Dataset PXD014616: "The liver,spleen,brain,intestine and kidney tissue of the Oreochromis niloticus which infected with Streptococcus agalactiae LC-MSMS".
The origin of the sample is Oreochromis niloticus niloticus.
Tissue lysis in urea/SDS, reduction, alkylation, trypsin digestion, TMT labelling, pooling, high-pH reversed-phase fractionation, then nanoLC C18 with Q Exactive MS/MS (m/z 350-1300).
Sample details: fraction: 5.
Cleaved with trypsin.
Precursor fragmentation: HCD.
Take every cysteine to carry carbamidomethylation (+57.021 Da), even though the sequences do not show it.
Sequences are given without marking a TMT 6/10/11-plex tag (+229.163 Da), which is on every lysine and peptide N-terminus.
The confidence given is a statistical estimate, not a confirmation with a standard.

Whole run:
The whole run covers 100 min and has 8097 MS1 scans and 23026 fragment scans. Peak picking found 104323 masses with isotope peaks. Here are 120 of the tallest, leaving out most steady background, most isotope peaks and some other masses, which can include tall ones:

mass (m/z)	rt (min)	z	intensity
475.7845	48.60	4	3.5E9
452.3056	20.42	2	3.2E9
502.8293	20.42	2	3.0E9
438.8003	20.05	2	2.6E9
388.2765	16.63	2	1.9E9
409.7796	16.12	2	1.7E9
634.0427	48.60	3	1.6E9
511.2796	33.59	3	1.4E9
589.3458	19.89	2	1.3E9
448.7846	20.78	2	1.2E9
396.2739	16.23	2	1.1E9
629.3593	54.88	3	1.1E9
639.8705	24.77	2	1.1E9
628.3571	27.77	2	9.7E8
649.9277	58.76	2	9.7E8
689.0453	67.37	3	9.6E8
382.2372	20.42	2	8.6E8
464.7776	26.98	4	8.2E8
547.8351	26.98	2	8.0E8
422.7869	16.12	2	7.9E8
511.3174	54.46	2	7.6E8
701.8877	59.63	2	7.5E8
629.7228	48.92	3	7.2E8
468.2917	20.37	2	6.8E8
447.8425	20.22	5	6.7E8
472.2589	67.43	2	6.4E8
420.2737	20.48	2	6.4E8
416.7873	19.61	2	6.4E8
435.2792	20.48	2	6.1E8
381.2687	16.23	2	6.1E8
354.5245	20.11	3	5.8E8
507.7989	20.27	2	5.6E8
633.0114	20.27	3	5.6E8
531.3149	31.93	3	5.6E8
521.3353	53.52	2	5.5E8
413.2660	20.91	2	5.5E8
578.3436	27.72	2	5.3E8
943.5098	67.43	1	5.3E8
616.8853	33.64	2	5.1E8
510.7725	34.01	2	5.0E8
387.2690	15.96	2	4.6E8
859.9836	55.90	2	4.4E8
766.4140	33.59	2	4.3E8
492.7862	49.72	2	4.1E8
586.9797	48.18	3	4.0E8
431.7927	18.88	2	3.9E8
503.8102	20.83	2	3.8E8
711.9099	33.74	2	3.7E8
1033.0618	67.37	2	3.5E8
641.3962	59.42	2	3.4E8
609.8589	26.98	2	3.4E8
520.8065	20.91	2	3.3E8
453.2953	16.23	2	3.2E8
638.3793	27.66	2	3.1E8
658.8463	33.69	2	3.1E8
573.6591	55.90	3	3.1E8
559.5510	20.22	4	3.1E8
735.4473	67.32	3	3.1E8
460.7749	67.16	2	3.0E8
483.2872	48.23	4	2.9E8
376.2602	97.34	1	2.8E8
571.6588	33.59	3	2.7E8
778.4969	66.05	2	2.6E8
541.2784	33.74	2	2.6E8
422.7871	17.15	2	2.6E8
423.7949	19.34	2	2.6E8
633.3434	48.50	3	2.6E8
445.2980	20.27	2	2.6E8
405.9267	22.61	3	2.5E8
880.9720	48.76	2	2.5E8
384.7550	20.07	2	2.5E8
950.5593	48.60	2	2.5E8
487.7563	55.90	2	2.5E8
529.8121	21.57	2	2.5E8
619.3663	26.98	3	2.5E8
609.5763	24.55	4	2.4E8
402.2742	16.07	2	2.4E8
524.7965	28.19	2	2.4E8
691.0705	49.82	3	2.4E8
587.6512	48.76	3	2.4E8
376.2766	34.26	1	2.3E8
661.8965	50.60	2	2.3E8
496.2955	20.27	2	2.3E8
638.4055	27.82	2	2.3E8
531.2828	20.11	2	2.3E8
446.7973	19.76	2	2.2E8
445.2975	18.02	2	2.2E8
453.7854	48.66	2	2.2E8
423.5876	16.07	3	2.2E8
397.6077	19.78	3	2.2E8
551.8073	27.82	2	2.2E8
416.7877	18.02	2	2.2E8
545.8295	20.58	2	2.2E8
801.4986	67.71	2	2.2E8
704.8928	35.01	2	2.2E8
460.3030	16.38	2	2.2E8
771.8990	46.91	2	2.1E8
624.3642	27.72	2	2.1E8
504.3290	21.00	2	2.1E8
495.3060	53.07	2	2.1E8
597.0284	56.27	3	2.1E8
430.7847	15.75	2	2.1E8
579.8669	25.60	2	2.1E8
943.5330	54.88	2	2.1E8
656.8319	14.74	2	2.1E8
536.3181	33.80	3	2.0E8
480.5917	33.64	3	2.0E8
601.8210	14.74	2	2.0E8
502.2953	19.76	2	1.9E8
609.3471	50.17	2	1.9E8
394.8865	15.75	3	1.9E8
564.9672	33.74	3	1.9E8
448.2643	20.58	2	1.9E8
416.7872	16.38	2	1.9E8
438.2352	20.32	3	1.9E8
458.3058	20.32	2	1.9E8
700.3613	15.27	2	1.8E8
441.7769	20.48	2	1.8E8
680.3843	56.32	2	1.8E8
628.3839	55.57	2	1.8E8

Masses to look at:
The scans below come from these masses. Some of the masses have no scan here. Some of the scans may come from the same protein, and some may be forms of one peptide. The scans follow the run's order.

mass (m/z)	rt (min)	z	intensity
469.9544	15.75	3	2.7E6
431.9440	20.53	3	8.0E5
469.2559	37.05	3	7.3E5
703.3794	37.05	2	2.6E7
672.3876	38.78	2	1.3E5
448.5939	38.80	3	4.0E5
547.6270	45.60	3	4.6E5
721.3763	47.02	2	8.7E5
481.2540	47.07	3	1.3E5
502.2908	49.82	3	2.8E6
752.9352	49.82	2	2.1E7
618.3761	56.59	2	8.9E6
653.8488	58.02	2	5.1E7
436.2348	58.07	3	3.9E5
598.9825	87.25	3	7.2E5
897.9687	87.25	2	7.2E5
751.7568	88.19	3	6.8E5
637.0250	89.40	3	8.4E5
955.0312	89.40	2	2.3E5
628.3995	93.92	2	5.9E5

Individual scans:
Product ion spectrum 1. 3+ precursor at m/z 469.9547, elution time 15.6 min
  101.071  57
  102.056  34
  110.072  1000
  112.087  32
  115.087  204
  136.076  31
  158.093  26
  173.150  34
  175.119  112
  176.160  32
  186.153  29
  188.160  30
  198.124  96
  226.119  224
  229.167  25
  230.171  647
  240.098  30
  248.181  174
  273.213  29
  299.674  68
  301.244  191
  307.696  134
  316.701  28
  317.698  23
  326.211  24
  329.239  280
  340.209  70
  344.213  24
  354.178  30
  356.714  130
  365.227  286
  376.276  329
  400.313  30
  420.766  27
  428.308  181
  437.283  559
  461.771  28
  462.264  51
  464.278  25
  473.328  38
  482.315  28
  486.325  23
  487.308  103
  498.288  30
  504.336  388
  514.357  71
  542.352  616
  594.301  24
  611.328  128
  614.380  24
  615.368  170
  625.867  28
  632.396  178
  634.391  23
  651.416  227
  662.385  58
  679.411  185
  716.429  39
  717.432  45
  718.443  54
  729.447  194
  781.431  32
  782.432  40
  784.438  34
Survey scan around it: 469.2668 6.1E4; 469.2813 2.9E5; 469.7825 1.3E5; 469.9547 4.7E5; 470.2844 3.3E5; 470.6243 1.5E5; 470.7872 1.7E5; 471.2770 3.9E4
Possible peptides:
- VVNHPQQK: 99%
Ion assignments: 376.276 y(1); 504.336 y(2); 632.396 y(3); 316.701 y(3) 2+; 729.447 y(4); 365.227 y(4) 2+; 329.239 b(1); 428.308 b(2); 542.352 b(3); 679.411 b(4); 340.209 b(4) 2+; 486.325 y(2)-H2O; 487.308 y(2)-NH3; 614.380 y(3)-H2O; 615.368 y(3)-NH3; 356.714 y(4)-NH3 2+; 662.385 b(4)-NH3; 301.244 a(1); 400.313 a(2); 514.357 a(3); 651.416 a(4); 464.278 prec-NH3 3+; 198.124 internal PQ-CO; 226.119 internal PQ; 354.178 internal PQQ; 101.071 imm. Q; 110.072 imm. H; 230.171 cleaved tag

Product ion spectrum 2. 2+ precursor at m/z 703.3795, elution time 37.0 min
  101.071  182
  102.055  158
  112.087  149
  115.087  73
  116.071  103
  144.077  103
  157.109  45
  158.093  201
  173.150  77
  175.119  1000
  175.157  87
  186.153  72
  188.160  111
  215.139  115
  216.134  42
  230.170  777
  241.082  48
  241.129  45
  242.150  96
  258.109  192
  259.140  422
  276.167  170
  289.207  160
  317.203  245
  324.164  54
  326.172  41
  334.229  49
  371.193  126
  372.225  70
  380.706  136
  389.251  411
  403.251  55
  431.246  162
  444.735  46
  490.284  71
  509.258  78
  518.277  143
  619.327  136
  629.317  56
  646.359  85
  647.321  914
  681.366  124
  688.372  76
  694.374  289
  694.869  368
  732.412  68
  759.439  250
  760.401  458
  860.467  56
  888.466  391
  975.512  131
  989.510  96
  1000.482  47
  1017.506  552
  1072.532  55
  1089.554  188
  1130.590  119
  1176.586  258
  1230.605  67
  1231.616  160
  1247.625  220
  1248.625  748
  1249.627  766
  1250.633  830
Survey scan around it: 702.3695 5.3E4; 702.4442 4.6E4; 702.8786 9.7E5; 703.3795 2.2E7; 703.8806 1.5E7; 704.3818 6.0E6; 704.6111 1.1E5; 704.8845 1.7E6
Possible peptides:
- SNSEIQEITR: 99%
Ion assignments: 175.119 y(1); 276.167 y(2); 389.251 y(3); 759.439 y(6); 975.512 y(8); 1089.554 y(9); 317.203 b(1); 431.246 b(2); 518.277 b(3); 647.321 b(4); 760.401 b(5); 888.466 b(6); 1017.506 b(7); 1130.590 b(8); 157.109 y(1)-H2O; 158.093 y(1)-NH3; 259.140 y(2)-NH3; 372.225 y(3)-NH3; 1072.532 y(9)-NH3; 1000.482 b(7)-NH3; 289.207 a(1); 403.251 a(2); 490.284 a(3); 619.327 a(4); 732.412 a(5); 860.467 a(6); 989.510 a(7); 694.374 prec-H2O 2+; 694.869 prec-NH3 2+; 215.139 internal IT; 242.150 internal IQ; 258.109 internal QE; 371.193 internal EIQ; 101.071 imm. Q; 102.055 imm. E; 112.087 imm. R-NH3; 230.170 cleaved tag

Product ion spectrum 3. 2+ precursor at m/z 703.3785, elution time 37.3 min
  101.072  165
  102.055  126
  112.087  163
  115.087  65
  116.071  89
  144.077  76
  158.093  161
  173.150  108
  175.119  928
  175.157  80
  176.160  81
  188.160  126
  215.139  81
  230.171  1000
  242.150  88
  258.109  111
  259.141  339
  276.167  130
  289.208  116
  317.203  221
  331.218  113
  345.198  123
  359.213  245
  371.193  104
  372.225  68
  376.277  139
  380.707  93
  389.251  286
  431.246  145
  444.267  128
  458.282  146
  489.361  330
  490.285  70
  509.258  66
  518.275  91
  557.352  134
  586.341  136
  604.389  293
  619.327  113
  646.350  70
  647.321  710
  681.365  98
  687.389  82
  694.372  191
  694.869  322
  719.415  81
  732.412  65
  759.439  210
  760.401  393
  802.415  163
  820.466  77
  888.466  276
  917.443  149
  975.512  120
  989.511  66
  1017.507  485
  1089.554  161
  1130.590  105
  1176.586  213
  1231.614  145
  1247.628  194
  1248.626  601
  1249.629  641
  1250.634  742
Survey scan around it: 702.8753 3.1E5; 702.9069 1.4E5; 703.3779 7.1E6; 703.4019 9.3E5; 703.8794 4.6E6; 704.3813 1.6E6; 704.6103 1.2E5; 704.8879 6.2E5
Same precursor as scan 2 and at about the same time. The peaks in common include that scan's b(7), b(8), y(1), y(2), y(3), y(6), y(8) and y(9).
Possible peptides:
- SNSEIQEITR: 99%
Ion assignments: 175.119 y(1); 276.167 y(2); 389.251 y(3); 646.350 y(5); 759.439 y(6); 975.512 y(8); 1089.554 y(9); 317.203 b(1); 431.246 b(2); 518.275 b(3); 647.321 b(4); 760.401 b(5); 888.466 b(6); 1017.507 b(7); 1130.590 b(8); 158.093 y(1)-NH3; 259.141 y(2)-NH3; 372.225 y(3)-NH3; 289.208 a(1); 490.285 a(3); 619.327 a(4); 732.412 a(5); 989.511 a(7); 694.372 prec-H2O 2+; 694.869 prec-NH3 2+; 215.139 internal IT; 242.150 internal IQ; 258.109 internal QE; 371.193 internal EIQ; 101.072 imm. Q; 102.055 imm. E; 112.087 imm. R-NH3; 230.171 cleaved tag

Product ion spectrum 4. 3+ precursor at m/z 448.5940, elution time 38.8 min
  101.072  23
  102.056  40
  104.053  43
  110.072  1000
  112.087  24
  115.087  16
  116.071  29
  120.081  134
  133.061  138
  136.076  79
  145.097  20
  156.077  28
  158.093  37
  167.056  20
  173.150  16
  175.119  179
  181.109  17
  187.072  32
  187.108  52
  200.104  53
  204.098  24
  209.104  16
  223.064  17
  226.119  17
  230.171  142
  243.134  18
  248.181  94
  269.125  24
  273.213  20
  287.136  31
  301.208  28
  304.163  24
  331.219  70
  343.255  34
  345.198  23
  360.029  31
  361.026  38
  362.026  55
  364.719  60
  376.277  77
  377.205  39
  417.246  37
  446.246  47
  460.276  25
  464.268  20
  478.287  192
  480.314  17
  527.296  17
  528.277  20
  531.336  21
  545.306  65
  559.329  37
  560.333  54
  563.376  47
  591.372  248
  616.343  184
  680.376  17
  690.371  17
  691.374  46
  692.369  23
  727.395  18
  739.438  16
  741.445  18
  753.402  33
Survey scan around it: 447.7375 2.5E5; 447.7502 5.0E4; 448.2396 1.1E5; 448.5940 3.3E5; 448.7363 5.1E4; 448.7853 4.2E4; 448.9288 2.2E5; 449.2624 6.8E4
Possible peptides:
- TFLHAQIER: 99%
Ion assignments: 175.119 y(1); 304.163 y(2); 417.246 y(3); 545.306 y(4); 616.343 y(5); 753.402 y(6); 377.205 y(6) 2+; 331.219 b(1); 478.287 b(2); 591.372 b(3); 364.719 b(4) 2+; 464.268 b(6) 2+; 158.093 y(1)-NH3; 287.136 y(2)-NH3; 527.296 y(4)-H2O; 528.277 y(4)-NH3; 460.276 b(2)-H2O; 563.376 a(3); 181.109 internal HA-CO; 200.104 internal AQ; 209.104 internal HA; 243.134 internal IE; 101.072 imm. Q; 102.056 imm. E; 110.072 imm. H; 112.087 imm. R-NH3; 120.081 imm. F; 230.171 cleaved tag

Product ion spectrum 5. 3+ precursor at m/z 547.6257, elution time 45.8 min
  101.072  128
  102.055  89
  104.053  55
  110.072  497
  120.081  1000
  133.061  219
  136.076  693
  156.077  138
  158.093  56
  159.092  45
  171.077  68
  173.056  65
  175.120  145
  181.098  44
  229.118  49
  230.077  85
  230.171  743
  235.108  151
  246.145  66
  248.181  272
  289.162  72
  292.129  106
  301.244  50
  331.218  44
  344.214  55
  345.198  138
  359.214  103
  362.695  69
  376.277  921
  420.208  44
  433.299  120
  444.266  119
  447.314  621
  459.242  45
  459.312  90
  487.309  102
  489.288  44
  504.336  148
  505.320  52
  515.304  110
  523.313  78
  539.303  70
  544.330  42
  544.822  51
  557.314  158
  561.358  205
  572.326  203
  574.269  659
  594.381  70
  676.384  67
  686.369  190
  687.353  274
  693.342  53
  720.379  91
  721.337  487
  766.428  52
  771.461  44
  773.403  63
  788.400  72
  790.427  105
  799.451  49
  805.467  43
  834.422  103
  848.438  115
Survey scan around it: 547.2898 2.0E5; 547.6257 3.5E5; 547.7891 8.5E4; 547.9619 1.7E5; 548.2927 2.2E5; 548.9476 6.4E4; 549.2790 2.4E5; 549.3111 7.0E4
Possible peptides:
- DVAGDTSGN[+0.9840]FAK: 90%
Ion assignments: 376.277 y(1); 447.314 y(2); 594.381 y(3); 766.428 y(5); 345.198 b(1); 444.266 b(2); 515.304 b(3); 572.326 b(4); 687.353 b(5); 788.400 b(6); 487.309 a(3); 544.330 a(4); 120.081 imm. F; 230.171 cleaved tag

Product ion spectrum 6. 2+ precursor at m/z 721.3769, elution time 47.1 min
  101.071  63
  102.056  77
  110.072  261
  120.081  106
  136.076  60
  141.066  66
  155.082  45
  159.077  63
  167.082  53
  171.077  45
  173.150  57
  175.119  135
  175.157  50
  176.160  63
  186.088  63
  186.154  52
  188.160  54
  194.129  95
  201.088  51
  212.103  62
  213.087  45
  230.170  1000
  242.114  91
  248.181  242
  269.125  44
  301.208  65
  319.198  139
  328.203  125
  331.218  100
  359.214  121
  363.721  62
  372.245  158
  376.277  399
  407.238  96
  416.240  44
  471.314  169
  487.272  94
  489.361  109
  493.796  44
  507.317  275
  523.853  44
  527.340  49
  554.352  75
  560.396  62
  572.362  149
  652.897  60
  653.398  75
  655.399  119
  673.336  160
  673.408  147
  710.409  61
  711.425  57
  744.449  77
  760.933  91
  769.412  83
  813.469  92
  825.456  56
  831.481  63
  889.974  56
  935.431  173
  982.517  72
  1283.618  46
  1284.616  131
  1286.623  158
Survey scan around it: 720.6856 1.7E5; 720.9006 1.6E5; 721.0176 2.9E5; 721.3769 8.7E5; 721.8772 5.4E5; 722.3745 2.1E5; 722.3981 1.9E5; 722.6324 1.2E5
Possible peptides:
- EQADFDMK: 99%
Ion assignments: 376.277 y(1); 507.317 y(2); 769.412 y(4); 359.214 b(1); 487.272 b(2); 673.336 b(4); 935.431 b(6); 331.218 a(1); 101.071 imm. Q; 102.056 imm. E; 120.081 imm. F; 230.170 cleaved tag

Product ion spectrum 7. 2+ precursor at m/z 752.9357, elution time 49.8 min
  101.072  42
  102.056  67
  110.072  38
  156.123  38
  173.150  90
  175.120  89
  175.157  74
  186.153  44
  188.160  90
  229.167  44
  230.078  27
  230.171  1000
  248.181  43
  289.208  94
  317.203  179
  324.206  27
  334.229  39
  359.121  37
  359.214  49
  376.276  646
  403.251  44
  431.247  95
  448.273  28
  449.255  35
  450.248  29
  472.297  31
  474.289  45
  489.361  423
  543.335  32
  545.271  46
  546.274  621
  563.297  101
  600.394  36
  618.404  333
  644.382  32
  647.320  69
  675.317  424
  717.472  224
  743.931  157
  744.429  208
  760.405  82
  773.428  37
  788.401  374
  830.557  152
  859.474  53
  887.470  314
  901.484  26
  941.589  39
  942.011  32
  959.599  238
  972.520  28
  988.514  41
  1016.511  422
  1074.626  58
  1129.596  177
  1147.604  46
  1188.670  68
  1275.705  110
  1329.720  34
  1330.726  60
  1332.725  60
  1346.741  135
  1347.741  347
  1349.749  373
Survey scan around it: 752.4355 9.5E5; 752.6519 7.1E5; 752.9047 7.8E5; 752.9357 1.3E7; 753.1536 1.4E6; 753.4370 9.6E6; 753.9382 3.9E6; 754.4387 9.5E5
Possible peptides:
- SNDELVEIK: 99%
Ion assignments: 376.276 y(1); 489.361 y(2); 618.404 y(3); 717.472 y(4); 830.557 y(5); 959.599 y(6); 1074.626 y(7); 1188.670 y(8); 317.203 b(1); 431.247 b(2); 546.274 b(3); 675.317 b(4); 788.401 b(5); 887.470 b(6); 1016.511 b(7); 1129.596 b(8); 600.394 y(3)-H2O; 941.589 y(6)-H2O; 289.208 a(1); 403.251 a(2); 647.320 a(4); 760.405 a(5); 859.474 a(6); 988.514 a(7); 743.931 prec-H2O 2+; 744.429 prec-NH3 2+; 230.078 internal ND; 359.121 internal NDE; 102.056 imm. E; 230.171 cleaved tag

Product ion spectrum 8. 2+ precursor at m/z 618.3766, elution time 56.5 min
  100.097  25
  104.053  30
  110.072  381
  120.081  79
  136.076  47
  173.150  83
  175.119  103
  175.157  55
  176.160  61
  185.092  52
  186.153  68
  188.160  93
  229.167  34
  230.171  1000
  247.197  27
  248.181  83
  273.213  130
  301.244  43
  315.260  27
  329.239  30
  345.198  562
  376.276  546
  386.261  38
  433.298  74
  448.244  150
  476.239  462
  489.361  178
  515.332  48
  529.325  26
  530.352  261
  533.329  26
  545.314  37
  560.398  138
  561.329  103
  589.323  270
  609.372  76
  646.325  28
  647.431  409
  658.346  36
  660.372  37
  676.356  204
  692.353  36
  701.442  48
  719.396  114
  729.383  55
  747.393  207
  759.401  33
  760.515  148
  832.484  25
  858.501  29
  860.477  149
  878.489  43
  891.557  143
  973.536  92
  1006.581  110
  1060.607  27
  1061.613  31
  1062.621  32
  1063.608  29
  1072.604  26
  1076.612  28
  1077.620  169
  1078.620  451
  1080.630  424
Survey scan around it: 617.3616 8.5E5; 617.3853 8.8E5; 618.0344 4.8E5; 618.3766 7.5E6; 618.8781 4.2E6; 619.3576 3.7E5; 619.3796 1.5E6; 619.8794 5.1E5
Possible peptides:
- DMISALK: 99%
Ion assignments: 376.276 y(1); 489.361 y(2); 560.398 y(3); 647.431 y(4); 760.515 y(5); 891.557 y(6); 345.198 b(1); 476.239 b(2); 589.323 b(3); 676.356 b(4); 747.393 b(5); 860.477 b(6); 658.346 b(4)-H2O; 729.383 b(5)-H2O; 448.244 a(2); 561.329 a(3); 719.396 a(5); 832.484 a(6); 609.372 prec-H2O 2+; 104.053 imm. M; 230.171 cleaved tag

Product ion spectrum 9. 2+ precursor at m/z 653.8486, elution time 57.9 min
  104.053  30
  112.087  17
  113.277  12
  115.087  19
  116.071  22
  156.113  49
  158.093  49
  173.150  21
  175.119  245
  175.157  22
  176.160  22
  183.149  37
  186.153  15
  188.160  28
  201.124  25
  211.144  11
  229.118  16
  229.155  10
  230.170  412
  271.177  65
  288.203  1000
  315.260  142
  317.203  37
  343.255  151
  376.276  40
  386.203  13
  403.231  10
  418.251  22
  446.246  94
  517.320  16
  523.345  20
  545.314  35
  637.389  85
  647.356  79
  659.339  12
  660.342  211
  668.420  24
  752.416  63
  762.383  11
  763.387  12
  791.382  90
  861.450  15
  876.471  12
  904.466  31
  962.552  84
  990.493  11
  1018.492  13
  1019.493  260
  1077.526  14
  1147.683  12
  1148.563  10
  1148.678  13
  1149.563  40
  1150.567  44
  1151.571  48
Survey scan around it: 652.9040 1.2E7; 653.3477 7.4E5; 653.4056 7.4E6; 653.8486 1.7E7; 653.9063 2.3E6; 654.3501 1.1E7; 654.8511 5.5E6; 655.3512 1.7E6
Possible peptides:
- SEVDMLDIR: 99%
Ion assignments: 175.119 y(1); 288.203 y(2); 403.231 y(3); 647.356 y(5); 762.383 y(6); 861.450 y(7); 990.493 y(8); 317.203 b(1); 446.246 b(2); 545.314 b(3); 660.342 b(4); 791.382 b(5); 904.466 b(6); 1019.493 b(7); 158.093 y(1)-NH3; 271.177 y(2)-NH3; 386.203 y(3)-NH3; 418.251 a(2); 517.320 a(3); 763.387 a(5); 876.471 a(6); 201.124 internal EV-CO; 229.118 internal EV; 104.053 imm. M; 112.087 imm. R-NH3; 230.170 cleaved tag

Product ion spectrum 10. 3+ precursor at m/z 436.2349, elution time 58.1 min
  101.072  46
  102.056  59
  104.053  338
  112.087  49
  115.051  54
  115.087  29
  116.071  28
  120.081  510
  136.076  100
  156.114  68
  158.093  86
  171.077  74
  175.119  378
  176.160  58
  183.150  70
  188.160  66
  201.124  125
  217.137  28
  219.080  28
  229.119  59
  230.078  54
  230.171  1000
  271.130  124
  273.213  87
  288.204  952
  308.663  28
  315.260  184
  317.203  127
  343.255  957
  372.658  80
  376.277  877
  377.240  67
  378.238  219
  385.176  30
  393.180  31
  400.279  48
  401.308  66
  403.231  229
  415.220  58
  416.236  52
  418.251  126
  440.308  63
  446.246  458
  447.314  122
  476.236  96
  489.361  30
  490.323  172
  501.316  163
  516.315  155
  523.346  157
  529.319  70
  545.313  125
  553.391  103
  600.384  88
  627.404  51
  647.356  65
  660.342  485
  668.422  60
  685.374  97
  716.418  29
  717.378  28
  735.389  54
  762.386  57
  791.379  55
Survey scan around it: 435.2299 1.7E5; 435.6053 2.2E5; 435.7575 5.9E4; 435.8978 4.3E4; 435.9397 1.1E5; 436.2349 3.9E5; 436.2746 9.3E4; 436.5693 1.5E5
Same neutral mass as scan 9, in a different charge state and at about the same time. The peaks in common include that scan's b(3), b(4), b(5), y(1), y(2), y(3), y(5) and y(6).
Possible peptides:
- SEVDMLDIR: 99%
Ion assignments: 175.119 y(1); 288.204 y(2); 403.231 y(3); 516.315 y(4); 647.356 y(5); 762.386 y(6); 317.203 b(1); 446.246 b(2); 545.313 b(3); 660.342 b(4); 791.379 b(5); 158.093 y(1)-NH3; 418.251 a(2); 102.056 imm. E; 104.053 imm. M; 112.087 imm. R-NH3; 230.171 cleaved tag

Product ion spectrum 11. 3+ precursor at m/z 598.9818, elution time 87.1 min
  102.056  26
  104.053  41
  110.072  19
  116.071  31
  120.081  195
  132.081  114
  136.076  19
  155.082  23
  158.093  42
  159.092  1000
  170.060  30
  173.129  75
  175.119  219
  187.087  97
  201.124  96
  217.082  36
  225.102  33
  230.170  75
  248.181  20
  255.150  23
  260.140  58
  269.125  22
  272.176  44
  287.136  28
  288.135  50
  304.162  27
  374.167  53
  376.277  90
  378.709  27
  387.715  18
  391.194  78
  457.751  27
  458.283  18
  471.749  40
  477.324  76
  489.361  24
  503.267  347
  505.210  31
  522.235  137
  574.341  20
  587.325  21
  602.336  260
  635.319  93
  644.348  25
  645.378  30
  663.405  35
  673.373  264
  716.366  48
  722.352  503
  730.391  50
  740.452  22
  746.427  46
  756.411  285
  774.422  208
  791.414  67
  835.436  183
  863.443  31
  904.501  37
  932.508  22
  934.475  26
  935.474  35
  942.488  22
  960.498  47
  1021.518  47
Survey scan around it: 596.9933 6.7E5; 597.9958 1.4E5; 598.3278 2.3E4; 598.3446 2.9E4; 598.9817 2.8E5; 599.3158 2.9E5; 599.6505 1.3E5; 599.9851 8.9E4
Possible peptides:
- GTDVATWISIMSER: 99%
Ion assignments: 175.119 y(1); 304.162 y(2); 391.194 y(3); 522.235 y(4); 635.319 y(5); 722.352 y(6); 835.436 y(7); 1021.518 y(8); 503.267 b(3); 602.336 b(4); 673.373 b(5); 774.422 b(6); 960.498 b(7); 158.093 y(1)-NH3; 287.136 y(2)-NH3; 374.167 y(3)-NH3; 505.210 y(4)-NH3; 756.411 b(6)-H2O; 942.488 b(7)-H2O; 574.341 a(4); 645.378 a(5); 746.427 a(6); 932.508 a(7); 173.129 internal IS-CO; 201.124 internal IS; 217.082 internal TD; 260.140 internal TW-CO; 288.135 internal TW; 102.056 imm. E; 104.053 imm. M; 159.092 imm. W; 230.170 cleaved tag

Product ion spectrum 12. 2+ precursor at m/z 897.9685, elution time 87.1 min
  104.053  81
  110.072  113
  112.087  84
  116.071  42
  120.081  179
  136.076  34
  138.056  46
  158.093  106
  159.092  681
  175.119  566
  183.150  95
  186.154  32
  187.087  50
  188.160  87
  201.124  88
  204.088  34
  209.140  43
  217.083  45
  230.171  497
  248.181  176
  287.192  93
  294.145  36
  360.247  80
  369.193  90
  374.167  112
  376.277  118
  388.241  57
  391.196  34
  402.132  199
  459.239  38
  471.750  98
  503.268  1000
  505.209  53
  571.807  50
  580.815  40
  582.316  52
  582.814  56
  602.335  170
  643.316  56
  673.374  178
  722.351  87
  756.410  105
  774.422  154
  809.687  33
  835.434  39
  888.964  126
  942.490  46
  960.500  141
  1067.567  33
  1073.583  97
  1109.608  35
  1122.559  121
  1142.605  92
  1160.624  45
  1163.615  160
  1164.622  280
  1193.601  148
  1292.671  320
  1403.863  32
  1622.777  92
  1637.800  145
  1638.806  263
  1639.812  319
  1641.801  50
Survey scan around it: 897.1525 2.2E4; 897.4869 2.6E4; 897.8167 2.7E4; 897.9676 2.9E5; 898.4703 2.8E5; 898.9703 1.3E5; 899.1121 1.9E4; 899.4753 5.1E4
The same neutral mass as scan 11, in a different charge state and at about the same time. The peaks in common include scan 11's b(4), b(5), b(6), b(7), y(1), y(3), y(6) and y(7).
Possible peptides:
- GTDVATWISIMSER: 99%
Ion assignments: 175.119 y(1); 391.196 y(3); 722.351 y(6); 835.434 y(7); 1122.559 y(9); 1193.601 y(10); 1292.671 y(11); 287.192 b(1); 388.241 b(2); 503.268 b(3); 602.335 b(4); 673.374 b(5); 774.422 b(6); 960.500 b(7); 1073.583 b(8); 1160.624 b(9); 158.093 y(1)-NH3; 374.167 y(3)-NH3; 505.209 y(4)-NH3; 756.410 b(6)-H2O; 942.490 b(7)-H2O; 1142.605 b(9)-H2O; 360.247 a(2); 888.964 prec-H2O 2+; 201.124 internal IS; 217.083 internal TD; 104.053 imm. M; 112.087 imm. R-NH3; 159.092 imm. W; 230.171 cleaved tag

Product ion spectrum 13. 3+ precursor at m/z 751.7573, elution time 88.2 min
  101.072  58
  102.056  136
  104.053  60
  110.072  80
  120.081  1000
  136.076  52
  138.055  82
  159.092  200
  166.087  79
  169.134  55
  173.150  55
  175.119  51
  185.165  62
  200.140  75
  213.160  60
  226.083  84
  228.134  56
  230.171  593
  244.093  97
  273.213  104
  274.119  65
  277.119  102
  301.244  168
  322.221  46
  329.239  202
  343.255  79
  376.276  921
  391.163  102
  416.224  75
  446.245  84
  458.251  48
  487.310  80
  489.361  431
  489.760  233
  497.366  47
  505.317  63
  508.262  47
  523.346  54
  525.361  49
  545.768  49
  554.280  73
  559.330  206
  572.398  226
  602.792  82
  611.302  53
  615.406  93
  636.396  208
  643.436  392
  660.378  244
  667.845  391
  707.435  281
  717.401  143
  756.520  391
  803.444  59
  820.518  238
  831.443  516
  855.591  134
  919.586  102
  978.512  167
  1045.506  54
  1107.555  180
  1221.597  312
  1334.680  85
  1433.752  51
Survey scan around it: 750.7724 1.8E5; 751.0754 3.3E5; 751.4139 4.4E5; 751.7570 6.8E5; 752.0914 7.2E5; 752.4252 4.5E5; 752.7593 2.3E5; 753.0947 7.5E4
Possible peptides:
- SELTGNFENLVLAM[+15.9949]LK: 99%
Ion assignments: 376.276 y(1); 489.361 y(2); 636.396 y(3); 707.435 y(4); 820.518 y(5); 919.586 y(6); 446.245 b(2); 559.330 b(3); 660.378 b(4); 717.401 b(5); 831.443 b(6); 978.512 b(7); 1107.555 b(8); 1221.597 b(9); 1334.680 b(10); 1433.752 b(11); 572.398 y(3)-CH4SO; 643.436 y(4)-CH4SO; 756.520 y(5)-CH4SO; 855.591 y(6)-CH4SO; 803.444 a(6); 185.165 internal LV-CO; 200.140 internal NL-CO; 213.160 internal LV; 226.083 internal EN-H2O; 228.134 internal NL; 244.093 internal EN; 277.119 internal FE; 391.163 internal NFE; 102.056 imm. E; 104.053 imm. M; 120.081 imm. F; 230.171 cleaved tag

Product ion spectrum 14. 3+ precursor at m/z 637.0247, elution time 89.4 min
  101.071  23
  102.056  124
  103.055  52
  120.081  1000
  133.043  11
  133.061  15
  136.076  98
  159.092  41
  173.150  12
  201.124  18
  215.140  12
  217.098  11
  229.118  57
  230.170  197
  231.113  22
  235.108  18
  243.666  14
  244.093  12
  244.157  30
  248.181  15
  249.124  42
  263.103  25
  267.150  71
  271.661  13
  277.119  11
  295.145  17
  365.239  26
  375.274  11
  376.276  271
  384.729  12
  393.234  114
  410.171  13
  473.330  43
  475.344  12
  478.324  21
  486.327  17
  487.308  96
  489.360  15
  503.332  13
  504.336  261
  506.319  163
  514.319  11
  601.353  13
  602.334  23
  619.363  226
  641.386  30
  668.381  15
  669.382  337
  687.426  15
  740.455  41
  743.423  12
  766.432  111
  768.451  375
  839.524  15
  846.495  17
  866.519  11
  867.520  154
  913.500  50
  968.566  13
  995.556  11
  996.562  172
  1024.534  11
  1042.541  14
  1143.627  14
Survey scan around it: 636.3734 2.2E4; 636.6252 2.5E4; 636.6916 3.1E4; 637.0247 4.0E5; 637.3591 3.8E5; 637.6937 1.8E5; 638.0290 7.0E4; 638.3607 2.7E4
Possible peptides:
- YIYVVEFFDQK: 99%
Ion assignments: 376.276 y(1); 504.336 y(2); 619.363 y(3); 766.432 y(4); 913.500 y(5); 1042.541 y(6); 393.234 b(1); 506.319 b(2); 669.382 b(3); 768.451 b(4); 867.520 b(5); 996.562 b(6); 1143.627 b(7); 486.327 y(2)-H2O; 487.308 y(2)-NH3; 244.157 y(2)-NH3 2+; 601.353 y(3)-H2O; 602.334 y(3)-NH3; 1024.534 y(6)-H2O; 365.239 a(1); 478.324 a(2); 641.386 a(3); 740.455 a(4); 839.524 a(5); 968.566 a(6); 201.124 internal VE-CO; 229.118 internal VE; 235.108 internal FD-CO; 244.093 internal DQ; 249.124 internal EF-CO; 263.103 internal FD; 267.150 internal FF-CO; 277.119 internal EF; 295.145 internal FF; 410.171 internal FFD; 101.071 imm. Q; 102.056 imm. E; 120.081 imm. F; 136.076 imm. Y; 230.170 cleaved tag

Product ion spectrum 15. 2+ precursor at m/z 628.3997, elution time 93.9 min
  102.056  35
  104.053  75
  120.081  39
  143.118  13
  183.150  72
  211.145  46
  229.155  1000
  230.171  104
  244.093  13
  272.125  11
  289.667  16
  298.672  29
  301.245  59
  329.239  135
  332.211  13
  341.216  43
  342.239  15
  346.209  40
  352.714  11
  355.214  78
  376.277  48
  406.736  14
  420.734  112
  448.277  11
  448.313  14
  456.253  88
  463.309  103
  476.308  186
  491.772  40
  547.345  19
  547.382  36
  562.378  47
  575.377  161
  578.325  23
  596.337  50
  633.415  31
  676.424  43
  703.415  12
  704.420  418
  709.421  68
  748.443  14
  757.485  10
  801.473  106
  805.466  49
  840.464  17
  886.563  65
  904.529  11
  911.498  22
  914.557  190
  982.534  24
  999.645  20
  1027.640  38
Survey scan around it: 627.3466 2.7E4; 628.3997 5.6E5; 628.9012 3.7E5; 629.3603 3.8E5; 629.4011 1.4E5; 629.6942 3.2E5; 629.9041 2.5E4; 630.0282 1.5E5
Possible peptides:
- VFVEPLLPL: 99%
Ion assignments: 229.155 y(2); 342.239 y(3); 329.239 b(1); 476.308 b(2); 575.377 b(3); 704.420 b(4); 801.473 b(5); 914.557 b(6); 1027.640 b(7); 211.145 y(2)-H2O; 301.245 a(1); 448.313 a(2); 547.382 a(3); 676.424 a(4); 886.563 a(6); 999.645 a(7); 102.056 imm. E; 120.081 imm. F; 230.171 cleaved tag

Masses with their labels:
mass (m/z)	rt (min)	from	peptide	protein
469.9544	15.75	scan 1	VVNHPQQK	Paraoxonase (I3J3S6)
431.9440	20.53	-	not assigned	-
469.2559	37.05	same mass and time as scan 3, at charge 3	SNSEIQEITR	ANXA11
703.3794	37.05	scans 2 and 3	SNSEIQEITR	ANXA11
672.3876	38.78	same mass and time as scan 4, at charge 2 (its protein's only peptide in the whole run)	TFLHAQIER	AIG1-type G domain-containing protein (A0A669AZN1) (rests on one peptide)
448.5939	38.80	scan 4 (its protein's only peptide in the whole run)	TFLHAQIER	AIG1-type G domain-containing protein (A0A669AZN1) (rests on one peptide)
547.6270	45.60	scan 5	DVAGDTSGN[+0.9840]FAK	ANXA2
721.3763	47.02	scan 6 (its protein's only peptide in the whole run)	EQADFDMK	Sterile alpha motif domain-containing protein 9-like (A0A669D1A1) (rests on one peptide)
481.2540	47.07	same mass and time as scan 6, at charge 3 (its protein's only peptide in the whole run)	EQADFDMK	Sterile alpha motif domain-containing protein 9-like (A0A669D1A1) (rests on one peptide)
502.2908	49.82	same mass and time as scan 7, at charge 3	SNDELVEIK	ANXA2
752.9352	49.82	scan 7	SNDELVEIK	ANXA2
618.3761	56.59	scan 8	DMISALK	ANXA2
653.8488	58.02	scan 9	SEVDMLDIR	ANXA11
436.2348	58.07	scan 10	SEVDMLDIR	ANXA11
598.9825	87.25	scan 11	GTDVATWISIMSER	ANXA2
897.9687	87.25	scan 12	GTDVATWISIMSER	ANXA2
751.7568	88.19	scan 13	SELTGNFENLVLAM[+15.9949]LK	ANXA11
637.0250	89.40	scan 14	YIYVVEFFDQK	Paraoxonase (I3J3S6)
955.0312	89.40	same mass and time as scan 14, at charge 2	YIYVVEFFDQK	Paraoxonase (I3J3S6)
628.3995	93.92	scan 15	VFVEPLLPL	Paraoxonase (I3J3S6)

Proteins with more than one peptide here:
- Scans 1, 14 and 15: 3 peptides of Paraoxonase (LOC100710431, I3J3S6). These scans cover residues 130-137, 192-200 and 234-244 of its 344 residues.
- Scans 2, 3, 9, 10 and 13: 3 peptides of Annexin (ANXA11, A0A669B9A7). These scans cover residues 212-227, 259-268 and 418-426 of its 461 residues.
- Scans 5, 7, 8, 11 and 12: 4 peptides of Annexin (ANXA2, I3KDQ2). These scans cover residues 91-97, 145-153, 167-178 and 216-229 of its 348 residues.